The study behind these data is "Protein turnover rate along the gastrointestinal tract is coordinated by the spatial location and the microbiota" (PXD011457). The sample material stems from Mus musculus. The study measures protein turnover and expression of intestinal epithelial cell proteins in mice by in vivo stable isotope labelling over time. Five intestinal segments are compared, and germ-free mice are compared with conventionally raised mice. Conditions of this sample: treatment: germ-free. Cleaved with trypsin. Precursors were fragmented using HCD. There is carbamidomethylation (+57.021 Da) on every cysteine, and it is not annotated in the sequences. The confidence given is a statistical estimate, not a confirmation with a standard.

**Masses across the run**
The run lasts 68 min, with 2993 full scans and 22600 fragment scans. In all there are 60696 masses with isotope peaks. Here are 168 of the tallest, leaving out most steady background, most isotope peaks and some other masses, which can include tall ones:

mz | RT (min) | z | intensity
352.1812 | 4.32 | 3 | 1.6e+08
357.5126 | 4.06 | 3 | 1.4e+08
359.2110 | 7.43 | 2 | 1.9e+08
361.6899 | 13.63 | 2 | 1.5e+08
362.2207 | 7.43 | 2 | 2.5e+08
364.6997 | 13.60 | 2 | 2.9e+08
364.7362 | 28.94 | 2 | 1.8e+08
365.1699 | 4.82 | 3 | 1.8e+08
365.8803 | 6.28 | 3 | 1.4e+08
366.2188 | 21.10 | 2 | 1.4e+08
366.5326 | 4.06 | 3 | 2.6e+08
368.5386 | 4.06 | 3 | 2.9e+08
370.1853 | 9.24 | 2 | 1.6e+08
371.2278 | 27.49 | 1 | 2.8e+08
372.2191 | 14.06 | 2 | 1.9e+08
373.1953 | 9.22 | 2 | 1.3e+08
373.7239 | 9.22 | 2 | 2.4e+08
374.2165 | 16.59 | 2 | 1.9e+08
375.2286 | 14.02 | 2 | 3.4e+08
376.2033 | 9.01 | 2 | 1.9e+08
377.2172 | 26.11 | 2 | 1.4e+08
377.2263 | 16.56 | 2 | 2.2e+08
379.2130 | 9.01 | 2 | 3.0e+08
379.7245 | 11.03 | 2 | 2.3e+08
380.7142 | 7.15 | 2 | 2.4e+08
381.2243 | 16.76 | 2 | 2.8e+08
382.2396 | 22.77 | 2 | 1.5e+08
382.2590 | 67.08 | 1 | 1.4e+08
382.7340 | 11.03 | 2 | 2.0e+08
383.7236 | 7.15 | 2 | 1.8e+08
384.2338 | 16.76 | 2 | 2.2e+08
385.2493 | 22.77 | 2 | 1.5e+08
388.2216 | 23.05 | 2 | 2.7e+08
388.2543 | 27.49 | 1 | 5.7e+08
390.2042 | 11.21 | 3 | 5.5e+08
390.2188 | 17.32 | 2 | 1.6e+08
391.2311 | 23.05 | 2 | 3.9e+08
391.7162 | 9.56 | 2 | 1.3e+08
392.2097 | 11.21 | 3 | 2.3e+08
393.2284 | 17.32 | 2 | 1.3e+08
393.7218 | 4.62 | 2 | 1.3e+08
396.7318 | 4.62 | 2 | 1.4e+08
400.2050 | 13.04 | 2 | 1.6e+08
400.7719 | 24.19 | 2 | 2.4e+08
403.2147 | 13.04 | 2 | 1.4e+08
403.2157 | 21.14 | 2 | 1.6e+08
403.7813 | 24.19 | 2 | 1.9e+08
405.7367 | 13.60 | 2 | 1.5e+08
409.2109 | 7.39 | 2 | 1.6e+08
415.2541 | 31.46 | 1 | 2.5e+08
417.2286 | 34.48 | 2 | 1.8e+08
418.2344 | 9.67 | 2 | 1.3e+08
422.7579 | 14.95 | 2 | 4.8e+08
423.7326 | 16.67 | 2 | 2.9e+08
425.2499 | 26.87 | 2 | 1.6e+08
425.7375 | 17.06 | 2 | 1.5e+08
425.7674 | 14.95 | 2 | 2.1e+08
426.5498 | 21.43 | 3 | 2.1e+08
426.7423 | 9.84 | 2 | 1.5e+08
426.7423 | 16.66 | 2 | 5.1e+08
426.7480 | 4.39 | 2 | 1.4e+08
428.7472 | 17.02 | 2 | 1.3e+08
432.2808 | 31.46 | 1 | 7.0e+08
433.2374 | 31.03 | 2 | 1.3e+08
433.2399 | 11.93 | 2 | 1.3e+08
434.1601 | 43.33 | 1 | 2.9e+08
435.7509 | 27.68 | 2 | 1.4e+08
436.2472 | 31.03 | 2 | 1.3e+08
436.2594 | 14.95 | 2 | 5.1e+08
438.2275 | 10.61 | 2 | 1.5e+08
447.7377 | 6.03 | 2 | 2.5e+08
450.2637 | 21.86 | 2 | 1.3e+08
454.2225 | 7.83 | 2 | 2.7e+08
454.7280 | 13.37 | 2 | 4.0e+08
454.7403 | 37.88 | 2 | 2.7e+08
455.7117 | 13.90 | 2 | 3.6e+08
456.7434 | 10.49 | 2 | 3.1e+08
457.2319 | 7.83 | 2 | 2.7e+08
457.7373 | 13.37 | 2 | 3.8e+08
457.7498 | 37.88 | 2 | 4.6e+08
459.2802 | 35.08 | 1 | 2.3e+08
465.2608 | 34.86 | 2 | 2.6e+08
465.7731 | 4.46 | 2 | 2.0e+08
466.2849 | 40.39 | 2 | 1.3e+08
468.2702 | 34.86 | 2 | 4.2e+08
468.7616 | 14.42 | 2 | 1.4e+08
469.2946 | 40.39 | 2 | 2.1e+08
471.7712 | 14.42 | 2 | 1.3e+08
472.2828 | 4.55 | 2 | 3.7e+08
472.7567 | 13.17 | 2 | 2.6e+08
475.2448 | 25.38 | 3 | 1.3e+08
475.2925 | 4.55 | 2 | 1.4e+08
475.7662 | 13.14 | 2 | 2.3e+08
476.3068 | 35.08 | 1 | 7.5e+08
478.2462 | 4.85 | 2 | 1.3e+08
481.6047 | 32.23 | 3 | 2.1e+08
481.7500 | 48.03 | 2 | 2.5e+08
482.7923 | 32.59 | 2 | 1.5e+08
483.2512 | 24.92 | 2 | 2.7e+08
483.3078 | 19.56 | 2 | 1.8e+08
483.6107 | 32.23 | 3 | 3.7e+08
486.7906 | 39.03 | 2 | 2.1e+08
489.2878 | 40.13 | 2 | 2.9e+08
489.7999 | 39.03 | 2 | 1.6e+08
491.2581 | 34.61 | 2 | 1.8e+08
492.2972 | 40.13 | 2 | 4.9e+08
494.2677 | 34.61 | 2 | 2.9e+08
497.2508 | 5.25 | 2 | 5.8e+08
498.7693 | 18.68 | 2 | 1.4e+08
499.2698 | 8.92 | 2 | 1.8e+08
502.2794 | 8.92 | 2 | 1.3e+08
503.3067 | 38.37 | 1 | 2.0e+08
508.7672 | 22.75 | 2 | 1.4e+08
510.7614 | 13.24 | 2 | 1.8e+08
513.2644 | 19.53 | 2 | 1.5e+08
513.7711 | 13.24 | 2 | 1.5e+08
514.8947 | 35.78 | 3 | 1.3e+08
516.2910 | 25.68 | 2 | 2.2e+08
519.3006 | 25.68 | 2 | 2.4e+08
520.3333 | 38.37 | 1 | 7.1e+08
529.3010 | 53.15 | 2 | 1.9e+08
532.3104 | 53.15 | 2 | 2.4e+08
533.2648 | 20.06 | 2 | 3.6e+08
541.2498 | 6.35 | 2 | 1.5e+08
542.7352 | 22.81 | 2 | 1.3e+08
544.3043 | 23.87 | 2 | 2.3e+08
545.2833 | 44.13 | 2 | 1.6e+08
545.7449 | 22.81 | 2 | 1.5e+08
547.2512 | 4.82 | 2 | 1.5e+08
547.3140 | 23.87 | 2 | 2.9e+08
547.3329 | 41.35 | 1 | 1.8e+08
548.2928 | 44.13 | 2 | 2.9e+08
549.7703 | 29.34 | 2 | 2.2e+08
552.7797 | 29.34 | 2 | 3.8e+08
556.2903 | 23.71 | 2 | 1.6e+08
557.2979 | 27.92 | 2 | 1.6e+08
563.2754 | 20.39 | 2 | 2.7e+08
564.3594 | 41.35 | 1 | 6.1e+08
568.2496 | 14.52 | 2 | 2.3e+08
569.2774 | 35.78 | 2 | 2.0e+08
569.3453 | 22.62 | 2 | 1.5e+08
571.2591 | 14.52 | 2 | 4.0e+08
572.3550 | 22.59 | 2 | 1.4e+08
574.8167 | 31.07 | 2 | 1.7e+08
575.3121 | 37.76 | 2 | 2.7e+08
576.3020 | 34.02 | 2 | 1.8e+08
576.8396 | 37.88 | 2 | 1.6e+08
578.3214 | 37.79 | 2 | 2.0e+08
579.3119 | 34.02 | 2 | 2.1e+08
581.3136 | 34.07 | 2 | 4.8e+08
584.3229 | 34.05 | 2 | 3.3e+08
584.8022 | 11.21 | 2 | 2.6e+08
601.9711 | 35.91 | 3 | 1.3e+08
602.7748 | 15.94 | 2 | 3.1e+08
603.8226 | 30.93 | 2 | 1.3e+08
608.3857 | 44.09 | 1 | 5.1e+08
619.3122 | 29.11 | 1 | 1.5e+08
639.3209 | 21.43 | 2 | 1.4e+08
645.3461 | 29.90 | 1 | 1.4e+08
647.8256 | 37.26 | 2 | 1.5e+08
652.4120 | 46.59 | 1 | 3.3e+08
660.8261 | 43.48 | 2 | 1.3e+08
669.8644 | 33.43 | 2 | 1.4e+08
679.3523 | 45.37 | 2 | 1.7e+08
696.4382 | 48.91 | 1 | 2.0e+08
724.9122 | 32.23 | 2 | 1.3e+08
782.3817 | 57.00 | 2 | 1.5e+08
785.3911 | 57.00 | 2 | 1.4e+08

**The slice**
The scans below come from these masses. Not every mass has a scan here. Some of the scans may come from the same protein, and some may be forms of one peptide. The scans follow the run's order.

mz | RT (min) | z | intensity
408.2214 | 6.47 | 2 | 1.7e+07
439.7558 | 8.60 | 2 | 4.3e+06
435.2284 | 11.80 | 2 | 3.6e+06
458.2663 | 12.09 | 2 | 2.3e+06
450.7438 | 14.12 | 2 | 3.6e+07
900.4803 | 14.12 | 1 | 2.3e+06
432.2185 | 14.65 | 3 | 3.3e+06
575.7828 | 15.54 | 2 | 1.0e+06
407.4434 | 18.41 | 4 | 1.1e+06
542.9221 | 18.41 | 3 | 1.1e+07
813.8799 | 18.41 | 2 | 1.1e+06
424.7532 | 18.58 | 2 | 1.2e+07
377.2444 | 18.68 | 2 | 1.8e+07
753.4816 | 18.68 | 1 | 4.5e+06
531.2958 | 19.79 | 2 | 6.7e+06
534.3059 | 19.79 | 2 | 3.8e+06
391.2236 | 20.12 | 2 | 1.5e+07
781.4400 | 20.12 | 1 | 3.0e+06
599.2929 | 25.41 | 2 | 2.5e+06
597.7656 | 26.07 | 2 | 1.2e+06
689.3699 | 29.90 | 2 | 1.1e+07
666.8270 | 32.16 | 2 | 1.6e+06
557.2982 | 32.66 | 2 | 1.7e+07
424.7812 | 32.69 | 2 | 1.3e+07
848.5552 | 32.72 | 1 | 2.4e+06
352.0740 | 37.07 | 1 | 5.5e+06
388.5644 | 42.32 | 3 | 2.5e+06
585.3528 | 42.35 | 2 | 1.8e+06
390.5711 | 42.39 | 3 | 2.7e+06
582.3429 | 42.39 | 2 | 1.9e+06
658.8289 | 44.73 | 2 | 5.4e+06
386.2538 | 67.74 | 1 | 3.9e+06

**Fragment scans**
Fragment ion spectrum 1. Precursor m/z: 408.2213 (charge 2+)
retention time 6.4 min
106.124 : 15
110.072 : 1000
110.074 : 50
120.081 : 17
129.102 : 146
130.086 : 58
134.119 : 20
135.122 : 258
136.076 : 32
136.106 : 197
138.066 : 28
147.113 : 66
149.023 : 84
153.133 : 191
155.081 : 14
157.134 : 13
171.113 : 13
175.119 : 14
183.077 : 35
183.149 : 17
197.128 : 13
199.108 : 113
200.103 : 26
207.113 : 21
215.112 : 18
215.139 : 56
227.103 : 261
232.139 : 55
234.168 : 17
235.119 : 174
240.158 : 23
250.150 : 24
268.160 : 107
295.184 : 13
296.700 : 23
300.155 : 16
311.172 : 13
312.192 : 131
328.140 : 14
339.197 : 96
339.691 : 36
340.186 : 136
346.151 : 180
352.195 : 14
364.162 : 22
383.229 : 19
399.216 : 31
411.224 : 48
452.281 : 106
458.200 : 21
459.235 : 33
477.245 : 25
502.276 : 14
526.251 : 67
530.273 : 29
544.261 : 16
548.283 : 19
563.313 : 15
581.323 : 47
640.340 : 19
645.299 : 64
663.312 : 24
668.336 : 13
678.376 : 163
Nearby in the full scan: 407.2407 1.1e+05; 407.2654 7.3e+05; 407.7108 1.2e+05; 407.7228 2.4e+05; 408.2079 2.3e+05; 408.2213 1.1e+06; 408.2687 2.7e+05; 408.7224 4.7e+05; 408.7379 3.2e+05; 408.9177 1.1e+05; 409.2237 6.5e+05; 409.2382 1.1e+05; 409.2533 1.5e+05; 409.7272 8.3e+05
ID: HPELADK[+6.0201]
P(correct): 99%
Protein: Small ribosomal subunit protein eS10 (Rps10, P63325)
Assignments: 110.072 = immonium H, 135.122 = y1-H2O, 136.106 = y1-NH3, 153.133 = y1, 199.108 = int PE-CO, 227.103 = int PE, 235.119 = b2, 250.150 = y2-H2O, 268.160 = y2, 300.155 = int LAD, 339.197 = y3, 339.691 = y6²⁺, 340.186 = int PEL, 346.151 = b3-H2O, 364.162 = b3, 399.216 = precursor-H2O²⁺, 411.224 = int PELA, 452.281 = y4, 459.235 = b4-H2O, 477.245 = b4, 526.251 = int PELAD, 530.273 = b5-H2O, 548.283 = b5, 563.313 = y5-H2O, 581.323 = y5, 645.299 = b6-H2O, 663.312 = b6, 678.376 = y6

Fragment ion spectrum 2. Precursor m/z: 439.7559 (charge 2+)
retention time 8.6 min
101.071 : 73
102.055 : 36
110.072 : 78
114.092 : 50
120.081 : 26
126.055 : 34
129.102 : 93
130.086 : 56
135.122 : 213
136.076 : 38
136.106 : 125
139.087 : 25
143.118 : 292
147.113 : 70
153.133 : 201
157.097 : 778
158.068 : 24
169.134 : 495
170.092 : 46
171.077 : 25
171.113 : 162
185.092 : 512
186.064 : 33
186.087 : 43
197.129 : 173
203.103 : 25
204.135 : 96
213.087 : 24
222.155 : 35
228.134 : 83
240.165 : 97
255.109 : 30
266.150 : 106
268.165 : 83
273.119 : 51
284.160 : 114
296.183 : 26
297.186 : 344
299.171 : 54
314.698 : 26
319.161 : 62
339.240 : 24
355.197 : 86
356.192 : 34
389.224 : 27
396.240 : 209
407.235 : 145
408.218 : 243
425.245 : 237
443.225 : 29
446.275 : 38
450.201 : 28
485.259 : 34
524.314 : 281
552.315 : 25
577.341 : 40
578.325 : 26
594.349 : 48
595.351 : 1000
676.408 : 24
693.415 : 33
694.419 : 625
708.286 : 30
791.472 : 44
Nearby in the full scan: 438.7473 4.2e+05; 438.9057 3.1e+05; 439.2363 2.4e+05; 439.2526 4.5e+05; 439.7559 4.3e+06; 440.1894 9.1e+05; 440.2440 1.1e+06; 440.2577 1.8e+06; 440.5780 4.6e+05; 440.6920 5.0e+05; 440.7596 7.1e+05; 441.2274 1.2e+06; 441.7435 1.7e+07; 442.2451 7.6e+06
ID: SPVAVQGSK[+6.0201]
P(correct): 99%
Protein: Delta(3,5)-Delta(2,4)-dienoyl-CoA isomerase, mitochondrial (Ech1, O35459)
Assignments: 101.071 = immonium Q, 135.122 = y1-H2O, 136.106 = y1-NH3, 143.118 = int VA-CO, 153.133 = y1, 157.097 = a2, 169.134 = int PV-CO, 171.113 = int VA, 185.092 = b2, 186.087 = int QG, 197.129 = int PV, 222.155 = y2-H2O, 228.134 = int VQ, 240.165 = y2, 255.109 = int QGS-H2O, 266.150 = b3-H2O, 268.165 = int PVA, 273.119 = int QGS, 284.160 = b3, 297.186 = y3, 299.171 = int AVQ, 355.197 = b4, 356.192 = int AVQG, 396.240 = y8²⁺, 407.235 = y4-H2O, 408.218 = y4-NH3, 425.245 = y4, 524.314 = y5, 552.315 = int PVAVQG, 577.341 = y6-H2O, 578.325 = y6-NH3, 595.351 = y6, 676.408 = y7-H2O, 694.419 = y7, 791.472 = y8

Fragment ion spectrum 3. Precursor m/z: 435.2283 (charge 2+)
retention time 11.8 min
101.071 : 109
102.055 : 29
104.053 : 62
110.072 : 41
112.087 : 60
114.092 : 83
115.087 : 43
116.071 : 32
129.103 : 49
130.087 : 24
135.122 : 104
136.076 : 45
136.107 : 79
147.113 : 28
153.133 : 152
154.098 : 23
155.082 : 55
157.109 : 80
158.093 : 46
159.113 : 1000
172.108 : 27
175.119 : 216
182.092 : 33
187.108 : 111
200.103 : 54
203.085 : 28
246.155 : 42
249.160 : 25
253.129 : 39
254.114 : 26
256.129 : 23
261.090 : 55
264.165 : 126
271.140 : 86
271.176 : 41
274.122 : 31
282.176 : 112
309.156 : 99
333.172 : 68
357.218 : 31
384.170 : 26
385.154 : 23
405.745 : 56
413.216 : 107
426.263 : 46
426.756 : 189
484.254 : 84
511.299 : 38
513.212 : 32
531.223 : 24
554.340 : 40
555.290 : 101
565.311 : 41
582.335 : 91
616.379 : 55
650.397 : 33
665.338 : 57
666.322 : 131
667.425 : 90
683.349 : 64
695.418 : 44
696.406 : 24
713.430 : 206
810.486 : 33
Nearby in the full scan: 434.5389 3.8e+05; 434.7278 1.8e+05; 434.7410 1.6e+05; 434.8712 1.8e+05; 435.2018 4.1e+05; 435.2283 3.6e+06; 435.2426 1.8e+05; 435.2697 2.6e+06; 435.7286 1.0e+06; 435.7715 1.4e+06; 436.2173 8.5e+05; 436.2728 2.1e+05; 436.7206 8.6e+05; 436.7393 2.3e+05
ID: SVQAAMEK[+6.0201]
P(correct): 99%
Protein: Delta(3,5)-Delta(2,4)-dienoyl-CoA isomerase, mitochondrial (Ech1, O35459)
Assignments: 101.071 = immonium Q, 102.055 = immonium E, 104.053 = immonium M, 135.122 = y1-H2O, 136.107 = y1-NH3, 153.133 = y1, 159.113 = a2, 172.108 = int QA-CO, 187.108 = b2, 200.103 = int QA, 203.085 = int AM, 261.090 = int ME, 264.165 = y2-H2O, 271.140 = int QAA, 274.122 = int AAM, 282.176 = y2, 333.172 = y6-H2O²⁺, 413.216 = y3, 484.254 = y4, 555.290 = y5, 665.338 = y6-H2O, 666.322 = y6-NH3, 683.349 = y6

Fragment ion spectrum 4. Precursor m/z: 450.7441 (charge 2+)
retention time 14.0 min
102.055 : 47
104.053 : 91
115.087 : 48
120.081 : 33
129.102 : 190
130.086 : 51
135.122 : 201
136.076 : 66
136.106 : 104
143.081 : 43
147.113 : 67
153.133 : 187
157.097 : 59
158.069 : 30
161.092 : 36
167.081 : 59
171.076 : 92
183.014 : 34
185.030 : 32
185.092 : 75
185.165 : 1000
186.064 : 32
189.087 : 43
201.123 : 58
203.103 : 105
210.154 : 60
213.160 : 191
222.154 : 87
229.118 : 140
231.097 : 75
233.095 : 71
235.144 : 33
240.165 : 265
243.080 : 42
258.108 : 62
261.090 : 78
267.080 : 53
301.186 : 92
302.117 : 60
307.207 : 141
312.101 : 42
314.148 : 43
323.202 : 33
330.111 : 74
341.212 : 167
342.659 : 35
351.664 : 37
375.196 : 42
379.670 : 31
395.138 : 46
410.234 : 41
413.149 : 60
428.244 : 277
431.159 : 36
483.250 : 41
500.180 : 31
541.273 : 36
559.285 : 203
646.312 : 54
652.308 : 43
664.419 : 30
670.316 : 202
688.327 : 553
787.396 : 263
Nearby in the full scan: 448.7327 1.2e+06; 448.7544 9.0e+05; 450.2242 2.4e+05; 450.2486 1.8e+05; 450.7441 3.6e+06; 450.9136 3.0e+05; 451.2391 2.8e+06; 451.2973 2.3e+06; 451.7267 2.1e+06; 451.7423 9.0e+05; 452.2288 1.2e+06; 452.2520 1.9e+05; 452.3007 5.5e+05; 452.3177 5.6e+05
ID: IVEMSTSK[+6.0201]
P(correct): 99%
Protein: Eukaryotic translation initiation factor 5A-1 (Eif5a, P63242) (or a close relative)
Assignments: 102.055 = immonium E, 104.053 = immonium M, 135.122 = y1-H2O, 136.106 = y1-NH3, 153.133 = y1, 161.092 = int ST-CO, 171.076 = int ST-H2O, 185.165 = a2, 189.087 = int ST, 201.123 = int VE-CO, 213.160 = b2, 222.154 = y2-H2O, 229.118 = int VE, 233.095 = int EM-CO, 240.165 = y2, 243.080 = int EM-H2O, 261.090 = int EM, 323.202 = y3-H2O, 341.212 = y3, 410.234 = y4-H2O, 428.244 = y4, 541.273 = y5-H2O, 559.285 = y5, 670.316 = y6-H2O, 688.327 = y6, 787.396 = y7

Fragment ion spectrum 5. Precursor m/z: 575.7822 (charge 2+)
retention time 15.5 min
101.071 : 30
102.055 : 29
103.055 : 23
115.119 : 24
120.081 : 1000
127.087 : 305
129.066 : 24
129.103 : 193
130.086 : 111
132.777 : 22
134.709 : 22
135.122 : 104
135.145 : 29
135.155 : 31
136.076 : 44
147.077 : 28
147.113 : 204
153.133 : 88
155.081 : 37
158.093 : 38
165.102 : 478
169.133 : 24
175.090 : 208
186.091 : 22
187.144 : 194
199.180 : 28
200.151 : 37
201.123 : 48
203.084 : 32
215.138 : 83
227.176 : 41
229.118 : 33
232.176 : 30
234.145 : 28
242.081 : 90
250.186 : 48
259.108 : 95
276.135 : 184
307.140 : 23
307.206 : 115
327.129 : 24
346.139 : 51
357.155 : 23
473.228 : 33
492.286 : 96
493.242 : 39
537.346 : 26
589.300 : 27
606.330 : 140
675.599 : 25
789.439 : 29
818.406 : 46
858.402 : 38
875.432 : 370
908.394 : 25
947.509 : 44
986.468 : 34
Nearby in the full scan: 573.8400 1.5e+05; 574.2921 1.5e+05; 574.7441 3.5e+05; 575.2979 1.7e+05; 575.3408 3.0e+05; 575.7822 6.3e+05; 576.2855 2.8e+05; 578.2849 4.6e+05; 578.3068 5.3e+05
ID: FQGPDNGQGPK[+6.0201]
P(correct): 99%
Protein: Thioredoxin-like protein 1 (Txnl1, Q8CDN6)
Assignments: 101.071 = immonium Q, 120.081 = immonium F, 127.087 = int GP-CO, 135.122 = y1-H2O, 153.133 = y1, 155.081 = int GP, 232.176 = y2-H2O, 250.186 = y2, 259.108 = b2-NH3, 276.135 = b2, 307.206 = y3, 327.129 = int PDN, 492.286 = y5, 493.242 = y10-H2O²⁺, 589.300 = y6-NH3, 606.330 = y6, 818.406 = y8, 858.402 = y9-NH3, 875.432 = y9, 986.468 = y10-NH3

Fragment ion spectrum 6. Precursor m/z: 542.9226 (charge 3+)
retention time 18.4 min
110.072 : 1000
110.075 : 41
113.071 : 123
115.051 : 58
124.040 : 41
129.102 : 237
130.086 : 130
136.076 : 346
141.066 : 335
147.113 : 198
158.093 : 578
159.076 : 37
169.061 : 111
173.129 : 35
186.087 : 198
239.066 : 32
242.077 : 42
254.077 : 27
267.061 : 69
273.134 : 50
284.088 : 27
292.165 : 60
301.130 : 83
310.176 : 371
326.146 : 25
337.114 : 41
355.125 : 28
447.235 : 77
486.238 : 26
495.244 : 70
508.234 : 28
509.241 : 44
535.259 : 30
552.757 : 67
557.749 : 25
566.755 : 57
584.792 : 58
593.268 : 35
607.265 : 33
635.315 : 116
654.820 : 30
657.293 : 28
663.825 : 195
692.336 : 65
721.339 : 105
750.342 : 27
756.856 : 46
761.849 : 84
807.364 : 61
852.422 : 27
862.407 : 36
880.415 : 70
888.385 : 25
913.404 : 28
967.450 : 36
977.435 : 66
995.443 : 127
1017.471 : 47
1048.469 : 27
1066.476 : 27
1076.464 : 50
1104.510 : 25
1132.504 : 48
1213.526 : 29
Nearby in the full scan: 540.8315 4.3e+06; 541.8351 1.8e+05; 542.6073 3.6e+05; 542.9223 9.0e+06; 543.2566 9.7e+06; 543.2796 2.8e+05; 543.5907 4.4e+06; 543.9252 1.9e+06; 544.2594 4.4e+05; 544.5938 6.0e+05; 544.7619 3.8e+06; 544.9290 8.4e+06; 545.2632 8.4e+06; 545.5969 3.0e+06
ID: NADGTVRYDSTHYK
P(correct): 99%
Protein: Aldo-keto reductase family 1 member A1 (Akr1a1, Q9JII6)
Assignments: 110.072 = immonium H, 129.102 = y1-H2O, 130.086 = y1-NH3, 136.076 = immonium Y, 141.066 = int GT-H2O, 147.113 = y1, 158.093 = a2, 159.076 = int GT, 169.061 = b2-NH3, 186.087 = b2, 273.134 = int HY-CO, 284.088 = b3-NH3, 292.165 = y2-H2O, 301.130 = int HY, 310.176 = y2, 326.146 = int STH, 447.235 = y3, 535.259 = y8²⁺, 584.792 = y9²⁺, 635.315 = y5, 654.820 = y11-H2O²⁺, 663.825 = y11²⁺, 721.339 = y12²⁺, 750.342 = y6, 756.856 = y13²⁺, 913.404 = y7

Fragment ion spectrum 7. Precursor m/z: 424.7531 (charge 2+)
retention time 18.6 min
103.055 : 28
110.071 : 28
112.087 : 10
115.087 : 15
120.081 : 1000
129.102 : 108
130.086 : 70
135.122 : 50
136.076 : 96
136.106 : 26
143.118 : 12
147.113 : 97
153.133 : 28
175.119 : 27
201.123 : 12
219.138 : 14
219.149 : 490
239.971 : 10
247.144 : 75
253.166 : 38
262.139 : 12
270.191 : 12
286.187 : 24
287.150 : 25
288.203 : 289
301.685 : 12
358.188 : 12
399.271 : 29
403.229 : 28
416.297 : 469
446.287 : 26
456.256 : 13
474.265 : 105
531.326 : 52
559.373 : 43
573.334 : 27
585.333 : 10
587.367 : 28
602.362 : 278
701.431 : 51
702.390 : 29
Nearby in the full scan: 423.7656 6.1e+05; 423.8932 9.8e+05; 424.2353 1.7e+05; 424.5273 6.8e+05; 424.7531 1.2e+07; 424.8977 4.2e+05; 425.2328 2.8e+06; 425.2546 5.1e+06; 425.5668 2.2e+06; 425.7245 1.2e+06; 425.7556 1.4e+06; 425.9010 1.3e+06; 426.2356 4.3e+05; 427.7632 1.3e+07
ID: FVADLRK
P(correct): 99%
Protein: Phosphomannomutase 2 (Pmm2, Q9Z2M7)
Assignments: 112.087 = immonium R-NH3, 120.081 = immonium F, 129.102 = y1-H2O, 130.086 = y1-NH3, 147.113 = y1, 219.149 = a2, 247.144 = b2, 270.191 = int LR, 286.187 = y2-NH3, 301.685 = y5²⁺, 399.271 = y3-NH3, 416.297 = y3, 456.256 = int ADLR, 531.326 = y4, 585.333 = y5-NH3, 602.362 = y5, 701.431 = y6, 702.390 = b6

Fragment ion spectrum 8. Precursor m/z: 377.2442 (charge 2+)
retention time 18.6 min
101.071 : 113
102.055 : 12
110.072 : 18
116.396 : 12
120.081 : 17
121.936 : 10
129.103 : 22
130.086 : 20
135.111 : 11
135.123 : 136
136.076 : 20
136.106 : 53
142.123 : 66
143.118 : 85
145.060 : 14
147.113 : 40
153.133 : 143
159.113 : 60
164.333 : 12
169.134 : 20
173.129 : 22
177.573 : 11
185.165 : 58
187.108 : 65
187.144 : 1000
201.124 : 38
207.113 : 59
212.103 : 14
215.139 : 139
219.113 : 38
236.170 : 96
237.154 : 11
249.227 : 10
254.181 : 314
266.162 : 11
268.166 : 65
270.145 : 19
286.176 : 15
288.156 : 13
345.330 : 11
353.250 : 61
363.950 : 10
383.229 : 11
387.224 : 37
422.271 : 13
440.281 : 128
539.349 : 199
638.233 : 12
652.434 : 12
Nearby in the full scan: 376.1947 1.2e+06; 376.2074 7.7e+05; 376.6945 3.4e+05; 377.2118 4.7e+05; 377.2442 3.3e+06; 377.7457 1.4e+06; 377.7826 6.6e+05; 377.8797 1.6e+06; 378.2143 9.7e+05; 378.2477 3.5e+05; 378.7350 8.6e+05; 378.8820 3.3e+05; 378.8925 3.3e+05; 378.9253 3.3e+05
ID: TLVSVTK[+6.0201]
P(correct): 99%
Protein: Heat shock protein HSP 90-alpha (Hsp90aa1, P07901)
Assignments: 135.123 = y1-H2O, 136.106 = y1-NH3, 153.133 = y1, 159.113 = int VS-CO, 173.129 = int VT-CO, 187.108 = int VS, 187.144 = a2, 201.124 = int VT, 215.139 = b2, 236.170 = y2-H2O, 237.154 = y2-NH3, 254.181 = y2, 268.166 = int VSV-H2O, 270.145 = int SVT-H2O, 286.176 = int VSV, 288.156 = int SVT, 353.250 = y3, 383.229 = b4-H2O, 387.224 = int VSVT, 422.271 = y4-H2O, 440.281 = y4, 539.349 = y5, 652.434 = y6

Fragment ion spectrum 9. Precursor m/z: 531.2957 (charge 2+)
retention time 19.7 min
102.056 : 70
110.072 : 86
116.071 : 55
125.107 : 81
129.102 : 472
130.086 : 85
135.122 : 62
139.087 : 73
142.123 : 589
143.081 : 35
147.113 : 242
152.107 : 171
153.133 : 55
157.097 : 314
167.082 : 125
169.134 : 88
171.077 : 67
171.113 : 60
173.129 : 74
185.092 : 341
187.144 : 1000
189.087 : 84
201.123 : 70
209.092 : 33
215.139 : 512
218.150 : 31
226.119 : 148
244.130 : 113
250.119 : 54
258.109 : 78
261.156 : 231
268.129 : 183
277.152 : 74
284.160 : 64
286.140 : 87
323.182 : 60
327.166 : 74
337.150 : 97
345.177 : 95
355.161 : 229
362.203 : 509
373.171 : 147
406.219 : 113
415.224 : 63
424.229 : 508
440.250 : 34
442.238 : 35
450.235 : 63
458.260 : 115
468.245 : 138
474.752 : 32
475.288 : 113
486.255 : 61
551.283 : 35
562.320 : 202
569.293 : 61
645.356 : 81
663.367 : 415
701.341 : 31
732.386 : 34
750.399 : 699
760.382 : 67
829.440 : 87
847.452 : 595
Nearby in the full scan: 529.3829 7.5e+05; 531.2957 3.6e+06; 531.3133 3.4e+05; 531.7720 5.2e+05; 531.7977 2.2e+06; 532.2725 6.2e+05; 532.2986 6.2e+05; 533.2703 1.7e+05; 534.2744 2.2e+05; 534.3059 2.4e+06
ID: ITPSTSITNK
P(correct): 99%
Protein: Prolactin-induced protein (Sva, E9PX96)
Assignments: 129.102 = y1-H2O, 130.086 = y1-NH3, 147.113 = y1, 157.097 = int PS-CO, 167.082 = int PS-H2O, 171.077 = int ST-H2O, 173.129 = int SI-CO, 185.092 = int PS, 187.144 = a2, 189.087 = int ST, 201.123 = int SI, 215.139 = b2, 244.130 = y2-NH3, 261.156 = y2, 268.129 = int TPS-H2O, 286.140 = int TPS, 323.182 = y6-H2O²⁺, 345.177 = y3-NH3, 362.203 = y3, 373.171 = int PSTS, 415.224 = y8-H2O²⁺, 424.229 = y8²⁺, 458.260 = y4-NH3, 474.752 = y9²⁺, 475.288 = y4, 486.255 = int PSTSI, 562.320 = y5, 569.293 = b6-H2O, 645.356 = y6-H2O, 663.367 = y6, 732.386 = y7-H2O, 750.399 = y7, 829.440 = y8-H2O, 847.452 = y8

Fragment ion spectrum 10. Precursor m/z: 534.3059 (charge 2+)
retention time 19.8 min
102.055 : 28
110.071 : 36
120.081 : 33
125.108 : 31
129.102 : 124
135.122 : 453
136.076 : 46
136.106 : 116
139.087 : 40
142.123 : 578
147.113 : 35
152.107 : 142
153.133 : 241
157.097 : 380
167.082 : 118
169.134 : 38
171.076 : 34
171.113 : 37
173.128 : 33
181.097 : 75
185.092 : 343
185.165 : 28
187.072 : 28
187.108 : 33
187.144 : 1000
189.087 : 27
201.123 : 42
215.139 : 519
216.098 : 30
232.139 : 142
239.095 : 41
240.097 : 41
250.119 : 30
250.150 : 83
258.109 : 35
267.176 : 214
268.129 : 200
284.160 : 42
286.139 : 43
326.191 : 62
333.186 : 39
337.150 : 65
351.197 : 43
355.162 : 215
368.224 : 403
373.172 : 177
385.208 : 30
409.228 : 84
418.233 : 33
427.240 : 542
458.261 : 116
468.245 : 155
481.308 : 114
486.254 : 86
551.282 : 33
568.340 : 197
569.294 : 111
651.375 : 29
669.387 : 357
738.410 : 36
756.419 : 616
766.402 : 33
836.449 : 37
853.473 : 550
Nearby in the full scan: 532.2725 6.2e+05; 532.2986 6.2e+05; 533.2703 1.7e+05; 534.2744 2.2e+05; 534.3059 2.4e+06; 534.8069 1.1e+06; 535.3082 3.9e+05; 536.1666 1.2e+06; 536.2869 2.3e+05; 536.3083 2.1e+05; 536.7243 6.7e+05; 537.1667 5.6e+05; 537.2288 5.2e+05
Compared with scan 9, this peptide measures about 6.02 Da heavier. Recurring here: that scan's b2. Moved by the same mass: scan 9's y1 to 153.133, y2 to 267.176, y3 to 368.224, y4 to 481.308, y5 to 568.340.
ID: ITPSTSITNK[+6.0201]
P(correct): 99%
Protein: Prolactin-induced protein (Sva, E9PX96)
Assignments: 135.122 = y1-H2O, 136.106 = y1-NH3, 153.133 = y1, 157.097 = int PS-CO, 167.082 = int PS-H2O, 171.076 = int ST-H2O, 173.128 = int SI-CO, 185.092 = int PS, 187.144 = a2, 189.087 = int ST, 201.123 = int SI, 215.139 = b2, 216.098 = int TN, 250.150 = y2-NH3, 267.176 = y2, 268.129 = int TPS-H2O, 286.139 = int TPS, 326.191 = y6-H2O²⁺, 351.197 = y3-NH3, 368.224 = y3, 373.172 = int PSTS, 418.233 = y8-H2O²⁺, 427.240 = y8²⁺, 481.308 = y4, 486.254 = int PSTSI, 568.340 = y5, 569.294 = b6-H2O, 651.375 = y6-H2O, 669.387 = y6, 738.410 = y7-H2O, 756.419 = y7, 836.449 = y8-NH3, 853.473 = y8

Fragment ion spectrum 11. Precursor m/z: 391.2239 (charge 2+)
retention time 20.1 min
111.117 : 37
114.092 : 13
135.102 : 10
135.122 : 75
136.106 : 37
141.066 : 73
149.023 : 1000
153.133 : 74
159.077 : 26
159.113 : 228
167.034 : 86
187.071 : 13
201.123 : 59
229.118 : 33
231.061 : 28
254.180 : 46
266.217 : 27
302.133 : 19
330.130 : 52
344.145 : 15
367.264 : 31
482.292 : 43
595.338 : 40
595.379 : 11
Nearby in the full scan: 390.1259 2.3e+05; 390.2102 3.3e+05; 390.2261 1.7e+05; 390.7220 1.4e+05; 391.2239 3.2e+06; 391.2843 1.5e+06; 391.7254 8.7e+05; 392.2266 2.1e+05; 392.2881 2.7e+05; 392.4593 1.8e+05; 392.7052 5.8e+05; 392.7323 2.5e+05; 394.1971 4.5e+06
ID: ADIDLTK[+6.0201]
P(correct): 85%
Other possibilities: ADLDITK[+6.0201] 5%
I/L variants: identical fragment masses.
Protein: Small ribosomal subunit protein uS13 (Rps18, P62270) (or a close relative)
Assignments under the best match: 135.122 = y1-H2O, 136.106 = y1-NH3, 153.133 = y1, 159.077 = a2, 187.071 = b2, 254.180 = y2, 367.264 = y3, 482.292 = y4, 595.379 = y5

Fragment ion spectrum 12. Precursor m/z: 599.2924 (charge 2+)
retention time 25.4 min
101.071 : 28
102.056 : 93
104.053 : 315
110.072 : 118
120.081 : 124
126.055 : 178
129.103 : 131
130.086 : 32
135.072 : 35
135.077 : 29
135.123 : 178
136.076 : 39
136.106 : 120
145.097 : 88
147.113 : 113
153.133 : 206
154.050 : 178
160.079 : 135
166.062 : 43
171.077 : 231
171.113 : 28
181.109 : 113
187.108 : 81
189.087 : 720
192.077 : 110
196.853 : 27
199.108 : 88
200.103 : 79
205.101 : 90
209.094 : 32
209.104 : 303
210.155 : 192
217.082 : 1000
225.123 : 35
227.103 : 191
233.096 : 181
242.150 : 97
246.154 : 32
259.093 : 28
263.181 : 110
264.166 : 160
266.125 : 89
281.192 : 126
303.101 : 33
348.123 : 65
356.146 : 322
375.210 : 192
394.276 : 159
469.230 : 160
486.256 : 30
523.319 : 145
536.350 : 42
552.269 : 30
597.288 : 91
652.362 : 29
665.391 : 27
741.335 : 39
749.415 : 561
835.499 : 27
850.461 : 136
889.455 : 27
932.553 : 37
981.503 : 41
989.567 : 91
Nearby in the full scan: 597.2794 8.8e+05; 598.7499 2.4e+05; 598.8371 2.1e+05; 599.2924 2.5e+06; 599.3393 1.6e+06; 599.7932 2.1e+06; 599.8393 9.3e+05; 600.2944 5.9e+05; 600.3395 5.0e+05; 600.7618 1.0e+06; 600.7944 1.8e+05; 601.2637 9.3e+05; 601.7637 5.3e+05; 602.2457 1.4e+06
ID: SEMTPEELQK[+6.0201]
P(correct): 99%
Protein: Small nuclear ribonucleoprotein Sm D2 (Snrpd2, P62317)
Assignments: 101.071 = immonium Q, 102.056 = immonium E, 104.053 = immonium M, 135.123 = y1-H2O, 136.106 = y1-NH3, 153.133 = y1, 171.113 = int TP-CO, 189.087 = a2, 199.108 = int TP, 205.101 = int MT-CO, 209.094 = int PE-H2O, 217.082 = b2, 227.103 = int PE, 233.096 = int MT, 242.150 = int LQ, 259.093 = int EE, 263.181 = y2-H2O, 264.166 = y2-NH3, 281.192 = y2, 348.123 = b3, 356.146 = int PEE, 375.210 = y6²⁺, 394.276 = y3, 469.230 = int PEEL, 523.319 = y4, 597.288 = int PEELQ, 652.362 = y5, 749.415 = y6, 850.461 = y7, 981.503 = y8

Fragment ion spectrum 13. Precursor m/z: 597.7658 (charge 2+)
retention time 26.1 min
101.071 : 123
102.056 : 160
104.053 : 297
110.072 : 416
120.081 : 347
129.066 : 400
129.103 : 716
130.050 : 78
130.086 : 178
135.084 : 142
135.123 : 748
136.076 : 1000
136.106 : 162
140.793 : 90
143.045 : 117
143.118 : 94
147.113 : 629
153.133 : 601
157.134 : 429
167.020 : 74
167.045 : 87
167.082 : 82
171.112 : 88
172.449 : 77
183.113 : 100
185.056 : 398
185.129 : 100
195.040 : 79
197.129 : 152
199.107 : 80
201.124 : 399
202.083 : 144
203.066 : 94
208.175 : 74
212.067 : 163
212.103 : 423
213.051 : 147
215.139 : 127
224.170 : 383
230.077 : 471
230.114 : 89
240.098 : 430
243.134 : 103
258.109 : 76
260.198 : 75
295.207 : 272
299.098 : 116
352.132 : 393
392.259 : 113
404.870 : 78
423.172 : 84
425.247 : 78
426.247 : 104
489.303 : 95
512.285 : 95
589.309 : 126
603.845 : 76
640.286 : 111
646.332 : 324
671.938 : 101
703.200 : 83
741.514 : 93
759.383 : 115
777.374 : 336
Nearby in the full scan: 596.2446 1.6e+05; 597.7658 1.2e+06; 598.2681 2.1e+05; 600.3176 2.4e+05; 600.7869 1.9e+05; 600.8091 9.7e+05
ID: DNSTMGYMAAK[+6.0201]
P(correct): 99%
Protein: Heat shock protein HSP 90-alpha (Hsp90aa1, P07901)
Assignments: 104.053 = immonium M, 135.123 = y1-H2O, 136.076 = immonium Y, 136.106 = y1-NH3, 153.133 = y1, 202.083 = a2, 212.067 = b2-H2O, 213.051 = b2-NH3, 224.170 = y2, 230.077 = b2, 295.207 = y3, 299.098 = b3-H2O, 352.132 = int MGY, 423.172 = int GYMA, 426.247 = y4, 589.309 = y5, 646.332 = y6, 777.374 = y7

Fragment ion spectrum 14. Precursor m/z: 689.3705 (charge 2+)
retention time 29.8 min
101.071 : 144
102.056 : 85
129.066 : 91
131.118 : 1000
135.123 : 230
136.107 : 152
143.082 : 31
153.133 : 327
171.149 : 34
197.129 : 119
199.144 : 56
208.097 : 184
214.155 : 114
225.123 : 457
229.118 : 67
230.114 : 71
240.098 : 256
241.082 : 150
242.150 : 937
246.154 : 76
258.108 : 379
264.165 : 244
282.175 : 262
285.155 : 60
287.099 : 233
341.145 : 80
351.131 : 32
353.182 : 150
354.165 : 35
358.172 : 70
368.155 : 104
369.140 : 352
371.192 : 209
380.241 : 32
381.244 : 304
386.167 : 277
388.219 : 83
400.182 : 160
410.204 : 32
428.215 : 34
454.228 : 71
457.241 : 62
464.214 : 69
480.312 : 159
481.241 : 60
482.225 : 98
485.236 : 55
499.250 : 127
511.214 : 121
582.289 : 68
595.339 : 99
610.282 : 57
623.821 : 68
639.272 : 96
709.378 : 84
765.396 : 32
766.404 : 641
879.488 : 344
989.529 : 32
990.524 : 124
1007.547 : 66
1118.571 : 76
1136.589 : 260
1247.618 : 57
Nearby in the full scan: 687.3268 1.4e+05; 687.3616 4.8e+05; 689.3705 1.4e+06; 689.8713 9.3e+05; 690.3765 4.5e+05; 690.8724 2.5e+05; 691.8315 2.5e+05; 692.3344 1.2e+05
ID: LQEQLGNDVVEK[+6.0201]
P(correct): 99%
Protein: Phosphomannomutase 2 (Pmm2, Q9Z2M7)
Assignments: 101.071 = immonium Q, 102.056 = immonium E, 135.123 = y1-H2O, 136.107 = y1-NH3, 153.133 = y1, 171.149 = int VV-CO, 199.144 = int VV, 214.155 = a2, 225.123 = b2-NH3, 229.118 = int VE, 230.114 = int QE-CO, 240.098 = int QE-H2O, 242.150 = b2, 258.108 = int QE, 264.165 = y2-H2O, 282.175 = y2, 285.155 = int LGN, 287.099 = int GND, 353.182 = b3-H2O, 354.165 = b3-NH3, 368.155 = int QEQ-H2O, 371.192 = b3, 381.244 = y3, 386.167 = int QEQ, 400.182 = int LGND, 428.215 = int EQLG, 480.312 = y4, 481.241 = b4-H2O, 482.225 = b4-NH3, 499.250 = b4, 595.339 = y5, 623.821 = y11-H2O²⁺, 709.378 = y6, 765.396 = b7-H2O, 766.404 = y7, 879.488 = y8, 989.529 = y9-H2O, 990.524 = y9-NH3, 1007.547 = y9, 1118.571 = y10-H2O, 1136.589 = y10, 1247.618 = y11-NH3

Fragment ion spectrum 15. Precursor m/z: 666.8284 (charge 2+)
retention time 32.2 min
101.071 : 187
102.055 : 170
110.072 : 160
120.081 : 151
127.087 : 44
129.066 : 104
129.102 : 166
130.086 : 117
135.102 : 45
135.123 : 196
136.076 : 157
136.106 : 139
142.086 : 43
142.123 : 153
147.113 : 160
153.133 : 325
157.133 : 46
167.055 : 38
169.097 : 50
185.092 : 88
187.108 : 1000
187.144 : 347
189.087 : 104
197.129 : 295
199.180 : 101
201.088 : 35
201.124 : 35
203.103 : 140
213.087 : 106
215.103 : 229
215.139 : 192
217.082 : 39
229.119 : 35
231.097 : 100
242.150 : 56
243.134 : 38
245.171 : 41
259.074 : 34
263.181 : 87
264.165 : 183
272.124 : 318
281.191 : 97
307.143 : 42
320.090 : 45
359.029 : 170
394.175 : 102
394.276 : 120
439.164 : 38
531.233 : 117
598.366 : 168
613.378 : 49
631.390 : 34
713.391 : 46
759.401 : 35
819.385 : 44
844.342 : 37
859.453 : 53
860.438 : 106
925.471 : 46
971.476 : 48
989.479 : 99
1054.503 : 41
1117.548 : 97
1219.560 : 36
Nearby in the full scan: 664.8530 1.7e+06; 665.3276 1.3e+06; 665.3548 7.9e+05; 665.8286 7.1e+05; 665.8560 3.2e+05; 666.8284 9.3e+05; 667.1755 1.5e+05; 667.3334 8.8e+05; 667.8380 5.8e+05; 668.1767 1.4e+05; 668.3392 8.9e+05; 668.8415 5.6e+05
ID: ITEEM[+15.9949]DGFLQK[+6.0201]
P(correct): 99%
Protein: Phosphomannomutase 2 (Pmm2, Q9Z2M7)
Assignments: 101.071 = immonium Q, 102.055 = immonium E, 120.081 = immonium F, 135.123 = y1-H2O, 136.106 = y1-NH3, 153.133 = y1, 187.144 = a2, 197.129 = b2-H2O, 215.139 = b2, 263.181 = y2-H2O, 264.165 = y2-NH3, 281.191 = y2, 320.090 = int M[+15.9949]DG, 394.276 = y3, 598.366 = y5, 713.391 = y6, 925.471 = y8-CH4SO, 989.479 = y8, 1219.560 = y10

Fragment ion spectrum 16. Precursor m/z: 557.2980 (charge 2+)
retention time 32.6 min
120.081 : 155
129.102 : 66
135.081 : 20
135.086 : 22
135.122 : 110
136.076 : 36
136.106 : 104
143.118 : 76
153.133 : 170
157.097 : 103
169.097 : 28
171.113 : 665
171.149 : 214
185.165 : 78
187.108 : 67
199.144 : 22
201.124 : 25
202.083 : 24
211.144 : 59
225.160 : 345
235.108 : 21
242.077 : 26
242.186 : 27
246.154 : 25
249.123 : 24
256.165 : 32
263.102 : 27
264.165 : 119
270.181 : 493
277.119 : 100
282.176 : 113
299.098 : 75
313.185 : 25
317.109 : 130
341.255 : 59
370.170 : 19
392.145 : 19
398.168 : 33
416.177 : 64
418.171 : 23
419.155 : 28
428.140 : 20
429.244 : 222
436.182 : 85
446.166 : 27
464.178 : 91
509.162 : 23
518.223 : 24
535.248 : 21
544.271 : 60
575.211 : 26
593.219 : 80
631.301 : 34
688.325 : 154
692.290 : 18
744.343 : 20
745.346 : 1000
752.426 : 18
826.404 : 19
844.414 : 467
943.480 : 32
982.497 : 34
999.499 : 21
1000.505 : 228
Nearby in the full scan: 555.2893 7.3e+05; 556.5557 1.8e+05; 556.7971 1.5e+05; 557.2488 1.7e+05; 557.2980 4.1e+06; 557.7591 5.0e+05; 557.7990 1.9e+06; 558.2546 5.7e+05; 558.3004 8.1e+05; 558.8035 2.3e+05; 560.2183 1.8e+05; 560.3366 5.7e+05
ID: IGVVGGSDFEK[+6.0201]
P(correct): 99%
Protein: Phosphomannomutase 2 (Pmm2, Q9Z2M7)
Assignments: 120.081 = immonium F, 129.102 = int GV-CO, 135.122 = y1-H2O, 136.106 = y1-NH3, 143.118 = a2, 153.133 = y1, 157.097 = int GV, 171.113 = b2, 171.149 = int VV-CO, 199.144 = int VV, 202.083 = int GGS, 235.108 = int DF-CO, 242.186 = a3, 249.123 = int FE-CO, 256.165 = int GVV, 263.102 = int DF, 264.165 = y2-H2O, 270.181 = b3, 277.119 = int FE, 282.176 = y2, 313.185 = int GVVG, 317.109 = int GGSD, 392.145 = int DFE, 429.244 = y3, 544.271 = y4, 631.301 = y5, 688.325 = y6, 745.346 = y7, 826.404 = y8-H2O, 844.414 = y8, 943.480 = y9, 982.497 = y10-H2O, 1000.505 = y10

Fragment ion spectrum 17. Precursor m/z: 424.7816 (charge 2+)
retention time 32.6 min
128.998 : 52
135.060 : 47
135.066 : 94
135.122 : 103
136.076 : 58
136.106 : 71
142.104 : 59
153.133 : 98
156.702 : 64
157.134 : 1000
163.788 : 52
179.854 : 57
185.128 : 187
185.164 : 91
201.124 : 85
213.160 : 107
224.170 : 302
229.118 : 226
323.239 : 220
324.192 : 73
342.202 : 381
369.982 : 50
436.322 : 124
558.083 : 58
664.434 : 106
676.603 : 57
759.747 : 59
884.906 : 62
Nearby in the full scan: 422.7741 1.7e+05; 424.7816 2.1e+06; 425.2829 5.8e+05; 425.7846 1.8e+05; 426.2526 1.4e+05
ID: ALEVLVAK[+6.0201]
P(correct): 99%
Protein: Aldo-keto reductase family 1 member A1 (Akr1a1, Q9JII6)
Assignments: 135.122 = y1-H2O, 136.106 = y1-NH3, 153.133 = y1, 157.134 = a2, 185.128 = b2, 185.164 = int VL-CO, 201.124 = int EV-CO, 213.160 = int VL, 224.170 = y2, 229.118 = int EV, 323.239 = y3, 324.192 = int LEV-H2O, 342.202 = int LEV, 436.322 = y4, 664.434 = y6

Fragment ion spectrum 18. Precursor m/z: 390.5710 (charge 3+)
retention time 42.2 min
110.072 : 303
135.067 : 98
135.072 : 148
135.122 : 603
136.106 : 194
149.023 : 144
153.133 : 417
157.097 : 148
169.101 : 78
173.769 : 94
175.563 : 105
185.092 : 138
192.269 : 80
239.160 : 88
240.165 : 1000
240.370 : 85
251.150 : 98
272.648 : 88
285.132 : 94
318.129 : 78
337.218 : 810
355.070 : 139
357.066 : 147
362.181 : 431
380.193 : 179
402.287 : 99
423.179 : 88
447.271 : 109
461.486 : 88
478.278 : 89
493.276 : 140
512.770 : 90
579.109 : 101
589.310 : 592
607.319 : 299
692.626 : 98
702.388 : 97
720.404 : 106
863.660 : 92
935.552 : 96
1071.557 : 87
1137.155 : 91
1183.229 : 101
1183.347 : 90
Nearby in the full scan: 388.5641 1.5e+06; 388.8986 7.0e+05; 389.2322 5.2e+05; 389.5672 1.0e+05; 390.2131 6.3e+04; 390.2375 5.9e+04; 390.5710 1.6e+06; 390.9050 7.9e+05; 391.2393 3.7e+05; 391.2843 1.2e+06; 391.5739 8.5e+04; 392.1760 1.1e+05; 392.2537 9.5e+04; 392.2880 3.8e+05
ID: ELHINLIPSK[+6.0201]
P(correct): 99%
Protein: Heat shock protein HSP 90-alpha (Hsp90aa1, P07901)
Assignments: 110.072 = immonium H, 135.122 = y1-H2O, 136.106 = y1-NH3, 153.133 = y1, 157.097 = int PS-CO, 185.092 = int PS, 240.165 = y2, 251.150 = int LH, 337.218 = y3, 362.181 = b3-H2O, 380.193 = b3, 478.278 = int LHIN, 493.276 = b4, 589.310 = b5-H2O, 607.319 = b5, 702.388 = b6-H2O, 720.404 = b6

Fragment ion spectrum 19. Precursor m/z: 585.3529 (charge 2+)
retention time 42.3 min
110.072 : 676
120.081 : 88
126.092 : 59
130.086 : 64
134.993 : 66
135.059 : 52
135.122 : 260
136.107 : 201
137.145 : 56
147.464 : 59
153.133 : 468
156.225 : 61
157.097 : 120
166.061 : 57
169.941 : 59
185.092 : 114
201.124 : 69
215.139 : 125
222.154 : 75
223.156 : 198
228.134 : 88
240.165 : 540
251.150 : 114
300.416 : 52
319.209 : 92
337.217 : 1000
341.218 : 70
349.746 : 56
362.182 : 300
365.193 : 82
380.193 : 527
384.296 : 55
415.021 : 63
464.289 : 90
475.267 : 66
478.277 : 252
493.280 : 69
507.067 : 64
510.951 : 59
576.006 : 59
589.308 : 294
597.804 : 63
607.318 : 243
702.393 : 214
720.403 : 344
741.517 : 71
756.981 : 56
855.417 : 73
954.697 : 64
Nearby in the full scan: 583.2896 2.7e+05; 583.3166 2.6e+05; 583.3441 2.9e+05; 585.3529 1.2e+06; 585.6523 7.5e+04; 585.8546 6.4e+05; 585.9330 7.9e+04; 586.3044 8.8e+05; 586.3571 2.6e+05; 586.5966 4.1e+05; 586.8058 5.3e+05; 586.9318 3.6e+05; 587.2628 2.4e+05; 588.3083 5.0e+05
The same neutral mass as scan 18, at another charge and at about the same time. Recurring here: that scan's b3, b4, b5, b6, y1, y2 and y3.
ID: ELHINLIPSK[+6.0201]
P(correct): 99%
Protein: Heat shock protein HSP 90-alpha (Hsp90aa1, P07901)
Assignments: 110.072 = immonium H, 135.122 = y1-H2O, 136.107 = y1-NH3, 153.133 = y1, 157.097 = int PS-CO, 185.092 = int PS, 215.139 = a2, 222.154 = y2-H2O, 223.156 = int LH-CO, 228.134 = int IN, 240.165 = y2, 251.150 = int LH, 319.209 = y3-H2O, 337.217 = y3, 341.218 = int INL, 362.182 = b3-H2O, 365.193 = int HIN, 380.193 = b3, 464.289 = y8²⁺, 475.267 = b4-H2O, 478.277 = int LHIN, 493.280 = b4, 589.308 = b5-H2O, 607.318 = b5, 702.393 = b6-H2O, 720.403 = b6

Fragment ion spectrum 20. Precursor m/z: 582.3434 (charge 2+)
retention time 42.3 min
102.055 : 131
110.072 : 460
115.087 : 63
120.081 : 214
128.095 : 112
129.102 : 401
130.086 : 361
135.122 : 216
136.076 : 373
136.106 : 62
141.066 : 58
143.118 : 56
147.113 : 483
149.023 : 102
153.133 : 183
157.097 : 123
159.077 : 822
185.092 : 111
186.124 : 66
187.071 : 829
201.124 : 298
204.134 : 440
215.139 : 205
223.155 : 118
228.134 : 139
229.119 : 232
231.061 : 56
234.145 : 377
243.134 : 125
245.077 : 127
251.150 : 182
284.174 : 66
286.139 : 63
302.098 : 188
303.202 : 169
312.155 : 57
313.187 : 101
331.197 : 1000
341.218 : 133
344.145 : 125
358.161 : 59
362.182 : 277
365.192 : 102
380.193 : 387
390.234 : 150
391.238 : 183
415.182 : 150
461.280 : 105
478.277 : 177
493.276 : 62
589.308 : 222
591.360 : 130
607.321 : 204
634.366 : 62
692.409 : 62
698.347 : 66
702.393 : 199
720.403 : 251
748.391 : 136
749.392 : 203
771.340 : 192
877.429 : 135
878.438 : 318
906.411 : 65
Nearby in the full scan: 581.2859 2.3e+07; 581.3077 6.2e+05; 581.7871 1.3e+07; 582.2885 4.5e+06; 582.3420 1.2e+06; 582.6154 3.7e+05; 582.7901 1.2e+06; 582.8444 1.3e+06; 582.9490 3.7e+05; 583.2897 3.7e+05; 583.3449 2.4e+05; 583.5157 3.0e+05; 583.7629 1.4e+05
Against scan 18, this peptide measures about 6.02 Da lighter. Shared peaks include scan 18's b3, b4, b5 and b6. Moved by the same mass: scan 18's y1 to 147.113, y2 to 234.145, y3 to 331.197.
ID: ELHINLIPSK
P(correct): 99%
Protein: Heat shock protein HSP 90-alpha (Hsp90aa1, P07901)
Assignments: 102.055 = a1, 110.072 = immonium H, 129.102 = y1-H2O, 130.086 = y1-NH3, 147.113 = y1, 215.139 = a2, 234.145 = y2, 243.134 = b2, 313.187 = y3-H2O, 331.197 = y3, 341.218 = int INL, 362.182 = b3-H2O, 365.192 = int HIN, 380.193 = b3, 461.280 = y8²⁺, 478.277 = int LHIN, 493.276 = b4, 589.308 = b5-H2O, 607.321 = b5, 692.409 = a6, 702.393 = b6-H2O, 720.403 = b6
Another precursor seems to contribute: DAVEDLESVGK, charge 2, m/z 581.29; its peaks: 187.071 = b2, 204.134 = y2, 286.139 = b3, 303.202 = y3, 390.234 = y4, 415.182 = b4

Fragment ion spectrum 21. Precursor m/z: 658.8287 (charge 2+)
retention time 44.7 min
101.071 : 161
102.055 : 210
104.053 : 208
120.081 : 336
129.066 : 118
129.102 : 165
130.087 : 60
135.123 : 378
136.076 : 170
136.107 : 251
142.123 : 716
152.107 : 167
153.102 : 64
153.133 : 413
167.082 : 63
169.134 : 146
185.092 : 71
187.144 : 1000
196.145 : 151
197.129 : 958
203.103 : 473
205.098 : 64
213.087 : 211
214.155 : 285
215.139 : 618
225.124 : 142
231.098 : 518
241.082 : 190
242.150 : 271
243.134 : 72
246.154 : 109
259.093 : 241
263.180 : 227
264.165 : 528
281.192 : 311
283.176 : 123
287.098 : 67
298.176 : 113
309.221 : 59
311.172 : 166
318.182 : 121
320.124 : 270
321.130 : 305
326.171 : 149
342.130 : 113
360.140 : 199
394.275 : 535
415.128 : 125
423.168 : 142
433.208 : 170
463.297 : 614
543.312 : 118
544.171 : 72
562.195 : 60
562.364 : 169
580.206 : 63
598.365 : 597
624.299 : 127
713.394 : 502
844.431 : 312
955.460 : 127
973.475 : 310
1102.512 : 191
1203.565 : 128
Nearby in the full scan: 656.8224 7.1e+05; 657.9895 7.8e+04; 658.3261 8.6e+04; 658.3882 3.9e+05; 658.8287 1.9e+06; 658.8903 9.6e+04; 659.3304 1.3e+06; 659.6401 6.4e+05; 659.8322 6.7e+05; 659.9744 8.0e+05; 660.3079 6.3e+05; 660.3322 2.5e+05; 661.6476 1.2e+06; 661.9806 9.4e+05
Compared with scan 15, this peptide measures about 16.00 Da lighter. Recurring here: scan 15's b2, y1, y2, y3, y5 and y6. Shifted by that mass: scan 15's y8 to 973.475, y10 to 1203.565.
ID: ITEEMDGFLQK[+6.0201]
P(correct): 99%
Protein: Phosphomannomutase 2 (Pmm2, Q9Z2M7)
Assignments: 101.071 = immonium Q, 102.055 = immonium E, 104.053 = immonium M, 120.081 = immonium F, 135.123 = y1-H2O, 136.107 = y1-NH3, 153.133 = y1, 187.144 = a2, 197.129 = b2-H2O, 203.103 = int TE-CO, 205.098 = int GF, 213.087 = int TE-H2O, 214.155 = int LQ-CO, 215.139 = b2, 231.098 = int TE, 241.082 = int EE-H2O, 242.150 = int LQ, 259.093 = int EE, 263.180 = y2-H2O, 264.165 = y2-NH3, 281.192 = y2, 318.182 = int GFL, 320.124 = int DGF, 326.171 = b3-H2O, 342.130 = int TEE-H2O, 360.140 = int TEE, 394.275 = y3, 433.208 = int DGFL, 598.365 = y5, 713.394 = y6, 844.431 = y7, 955.460 = y8-H2O, 973.475 = y8, 1102.512 = y9, 1203.565 = y10

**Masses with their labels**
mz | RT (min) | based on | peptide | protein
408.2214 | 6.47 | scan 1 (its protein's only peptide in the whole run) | HPELADK[+6.0201] | Rps10 (rests on one peptide)
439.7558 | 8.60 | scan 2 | SPVAVQGSK[+6.0201] | Ech1
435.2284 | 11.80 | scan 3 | SVQAAMEK[+6.0201] | Ech1
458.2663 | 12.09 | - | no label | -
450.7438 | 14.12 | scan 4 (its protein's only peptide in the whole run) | IVEMSTSK[+6.0201] | Eif5a (or a close relative) (rests on one peptide)
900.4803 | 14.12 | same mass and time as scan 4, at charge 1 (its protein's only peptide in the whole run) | IVEMSTSK[+6.0201] | Eif5a (or a close relative) (rests on one peptide)
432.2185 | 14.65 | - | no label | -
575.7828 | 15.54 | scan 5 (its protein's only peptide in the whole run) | FQGPDNGQGPK[+6.0201] | Txnl1 (rests on one peptide)
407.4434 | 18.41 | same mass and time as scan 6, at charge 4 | NADGTVRYDSTHYK | Akr1a1
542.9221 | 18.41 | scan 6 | NADGTVRYDSTHYK | Akr1a1
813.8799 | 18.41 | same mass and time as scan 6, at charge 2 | NADGTVRYDSTHYK | Akr1a1
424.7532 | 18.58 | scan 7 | FVADLRK | Pmm2
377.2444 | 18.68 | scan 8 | TLVSVTK[+6.0201] | Hsp90aa1
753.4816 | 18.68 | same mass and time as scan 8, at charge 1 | TLVSVTK[+6.0201] | Hsp90aa1
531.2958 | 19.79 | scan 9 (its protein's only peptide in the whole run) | ITPSTSITNK | Sva (rests on one peptide)
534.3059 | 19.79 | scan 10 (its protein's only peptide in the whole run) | ITPSTSITNK[+6.0201] | Sva (rests on one peptide)
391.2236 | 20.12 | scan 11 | ADIDLTK[+6.0201] | Rps18 (or a close relative)
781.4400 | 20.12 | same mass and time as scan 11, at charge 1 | ADIDLTK[+6.0201] | Rps18 (or a close relative)
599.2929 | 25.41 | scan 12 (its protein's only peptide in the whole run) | SEMTPEELQK[+6.0201] | Snrpd2 (rests on one peptide)
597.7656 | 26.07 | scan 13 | DNSTMGYMAAK[+6.0201] | Hsp90aa1
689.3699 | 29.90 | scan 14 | LQEQLGNDVVEK[+6.0201] | Pmm2
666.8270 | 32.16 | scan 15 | ITEEM[+15.9949]DGFLQK[+6.0201] | Pmm2
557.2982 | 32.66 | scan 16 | IGVVGGSDFEK[+6.0201] | Pmm2
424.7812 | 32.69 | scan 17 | ALEVLVAK[+6.0201] | Akr1a1
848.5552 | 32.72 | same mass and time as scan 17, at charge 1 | ALEVLVAK[+6.0201] | Akr1a1
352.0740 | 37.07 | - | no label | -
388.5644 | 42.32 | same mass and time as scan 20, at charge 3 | ELHINLIPSK | Hsp90aa1
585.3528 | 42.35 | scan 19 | ELHINLIPSK[+6.0201] | Hsp90aa1
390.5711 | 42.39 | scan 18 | ELHINLIPSK[+6.0201] | Hsp90aa1
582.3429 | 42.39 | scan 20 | ELHINLIPSK | Hsp90aa1
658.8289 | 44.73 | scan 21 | ITEEMDGFLQK[+6.0201] | Pmm2
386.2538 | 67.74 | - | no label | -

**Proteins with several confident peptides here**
- Scans 2 and 3: 2 peptides of Delta(3,5)-Delta(2,4)-dienoyl-CoA isomerase, mitochondrial (Ech1, O35459). These scans cover residues 267-275 and 309-316 of its 327 residues.
- Scans 6 and 17: 2 peptides of Aldo-keto reductase family 1 member A1 (Akr1a1, Q9JII6). These scans cover residues 128-141 and 146-153 of its 325 residues.
- Scans 7, 14, 15, 16 and 21: 4 peptides of Phosphomannomutase 2 (Pmm2, Q9Z2M7). These scans cover residues 20-30, 37-59 and 153-159 of its 242 residues.
- Scans 8, 13, 18, 19 and 20: 3 peptides of Heat shock protein HSP 90-alpha (Hsp90aa1, P07901). These scans cover residues 75-84, 541-547 and 622-632 of its 733 residues.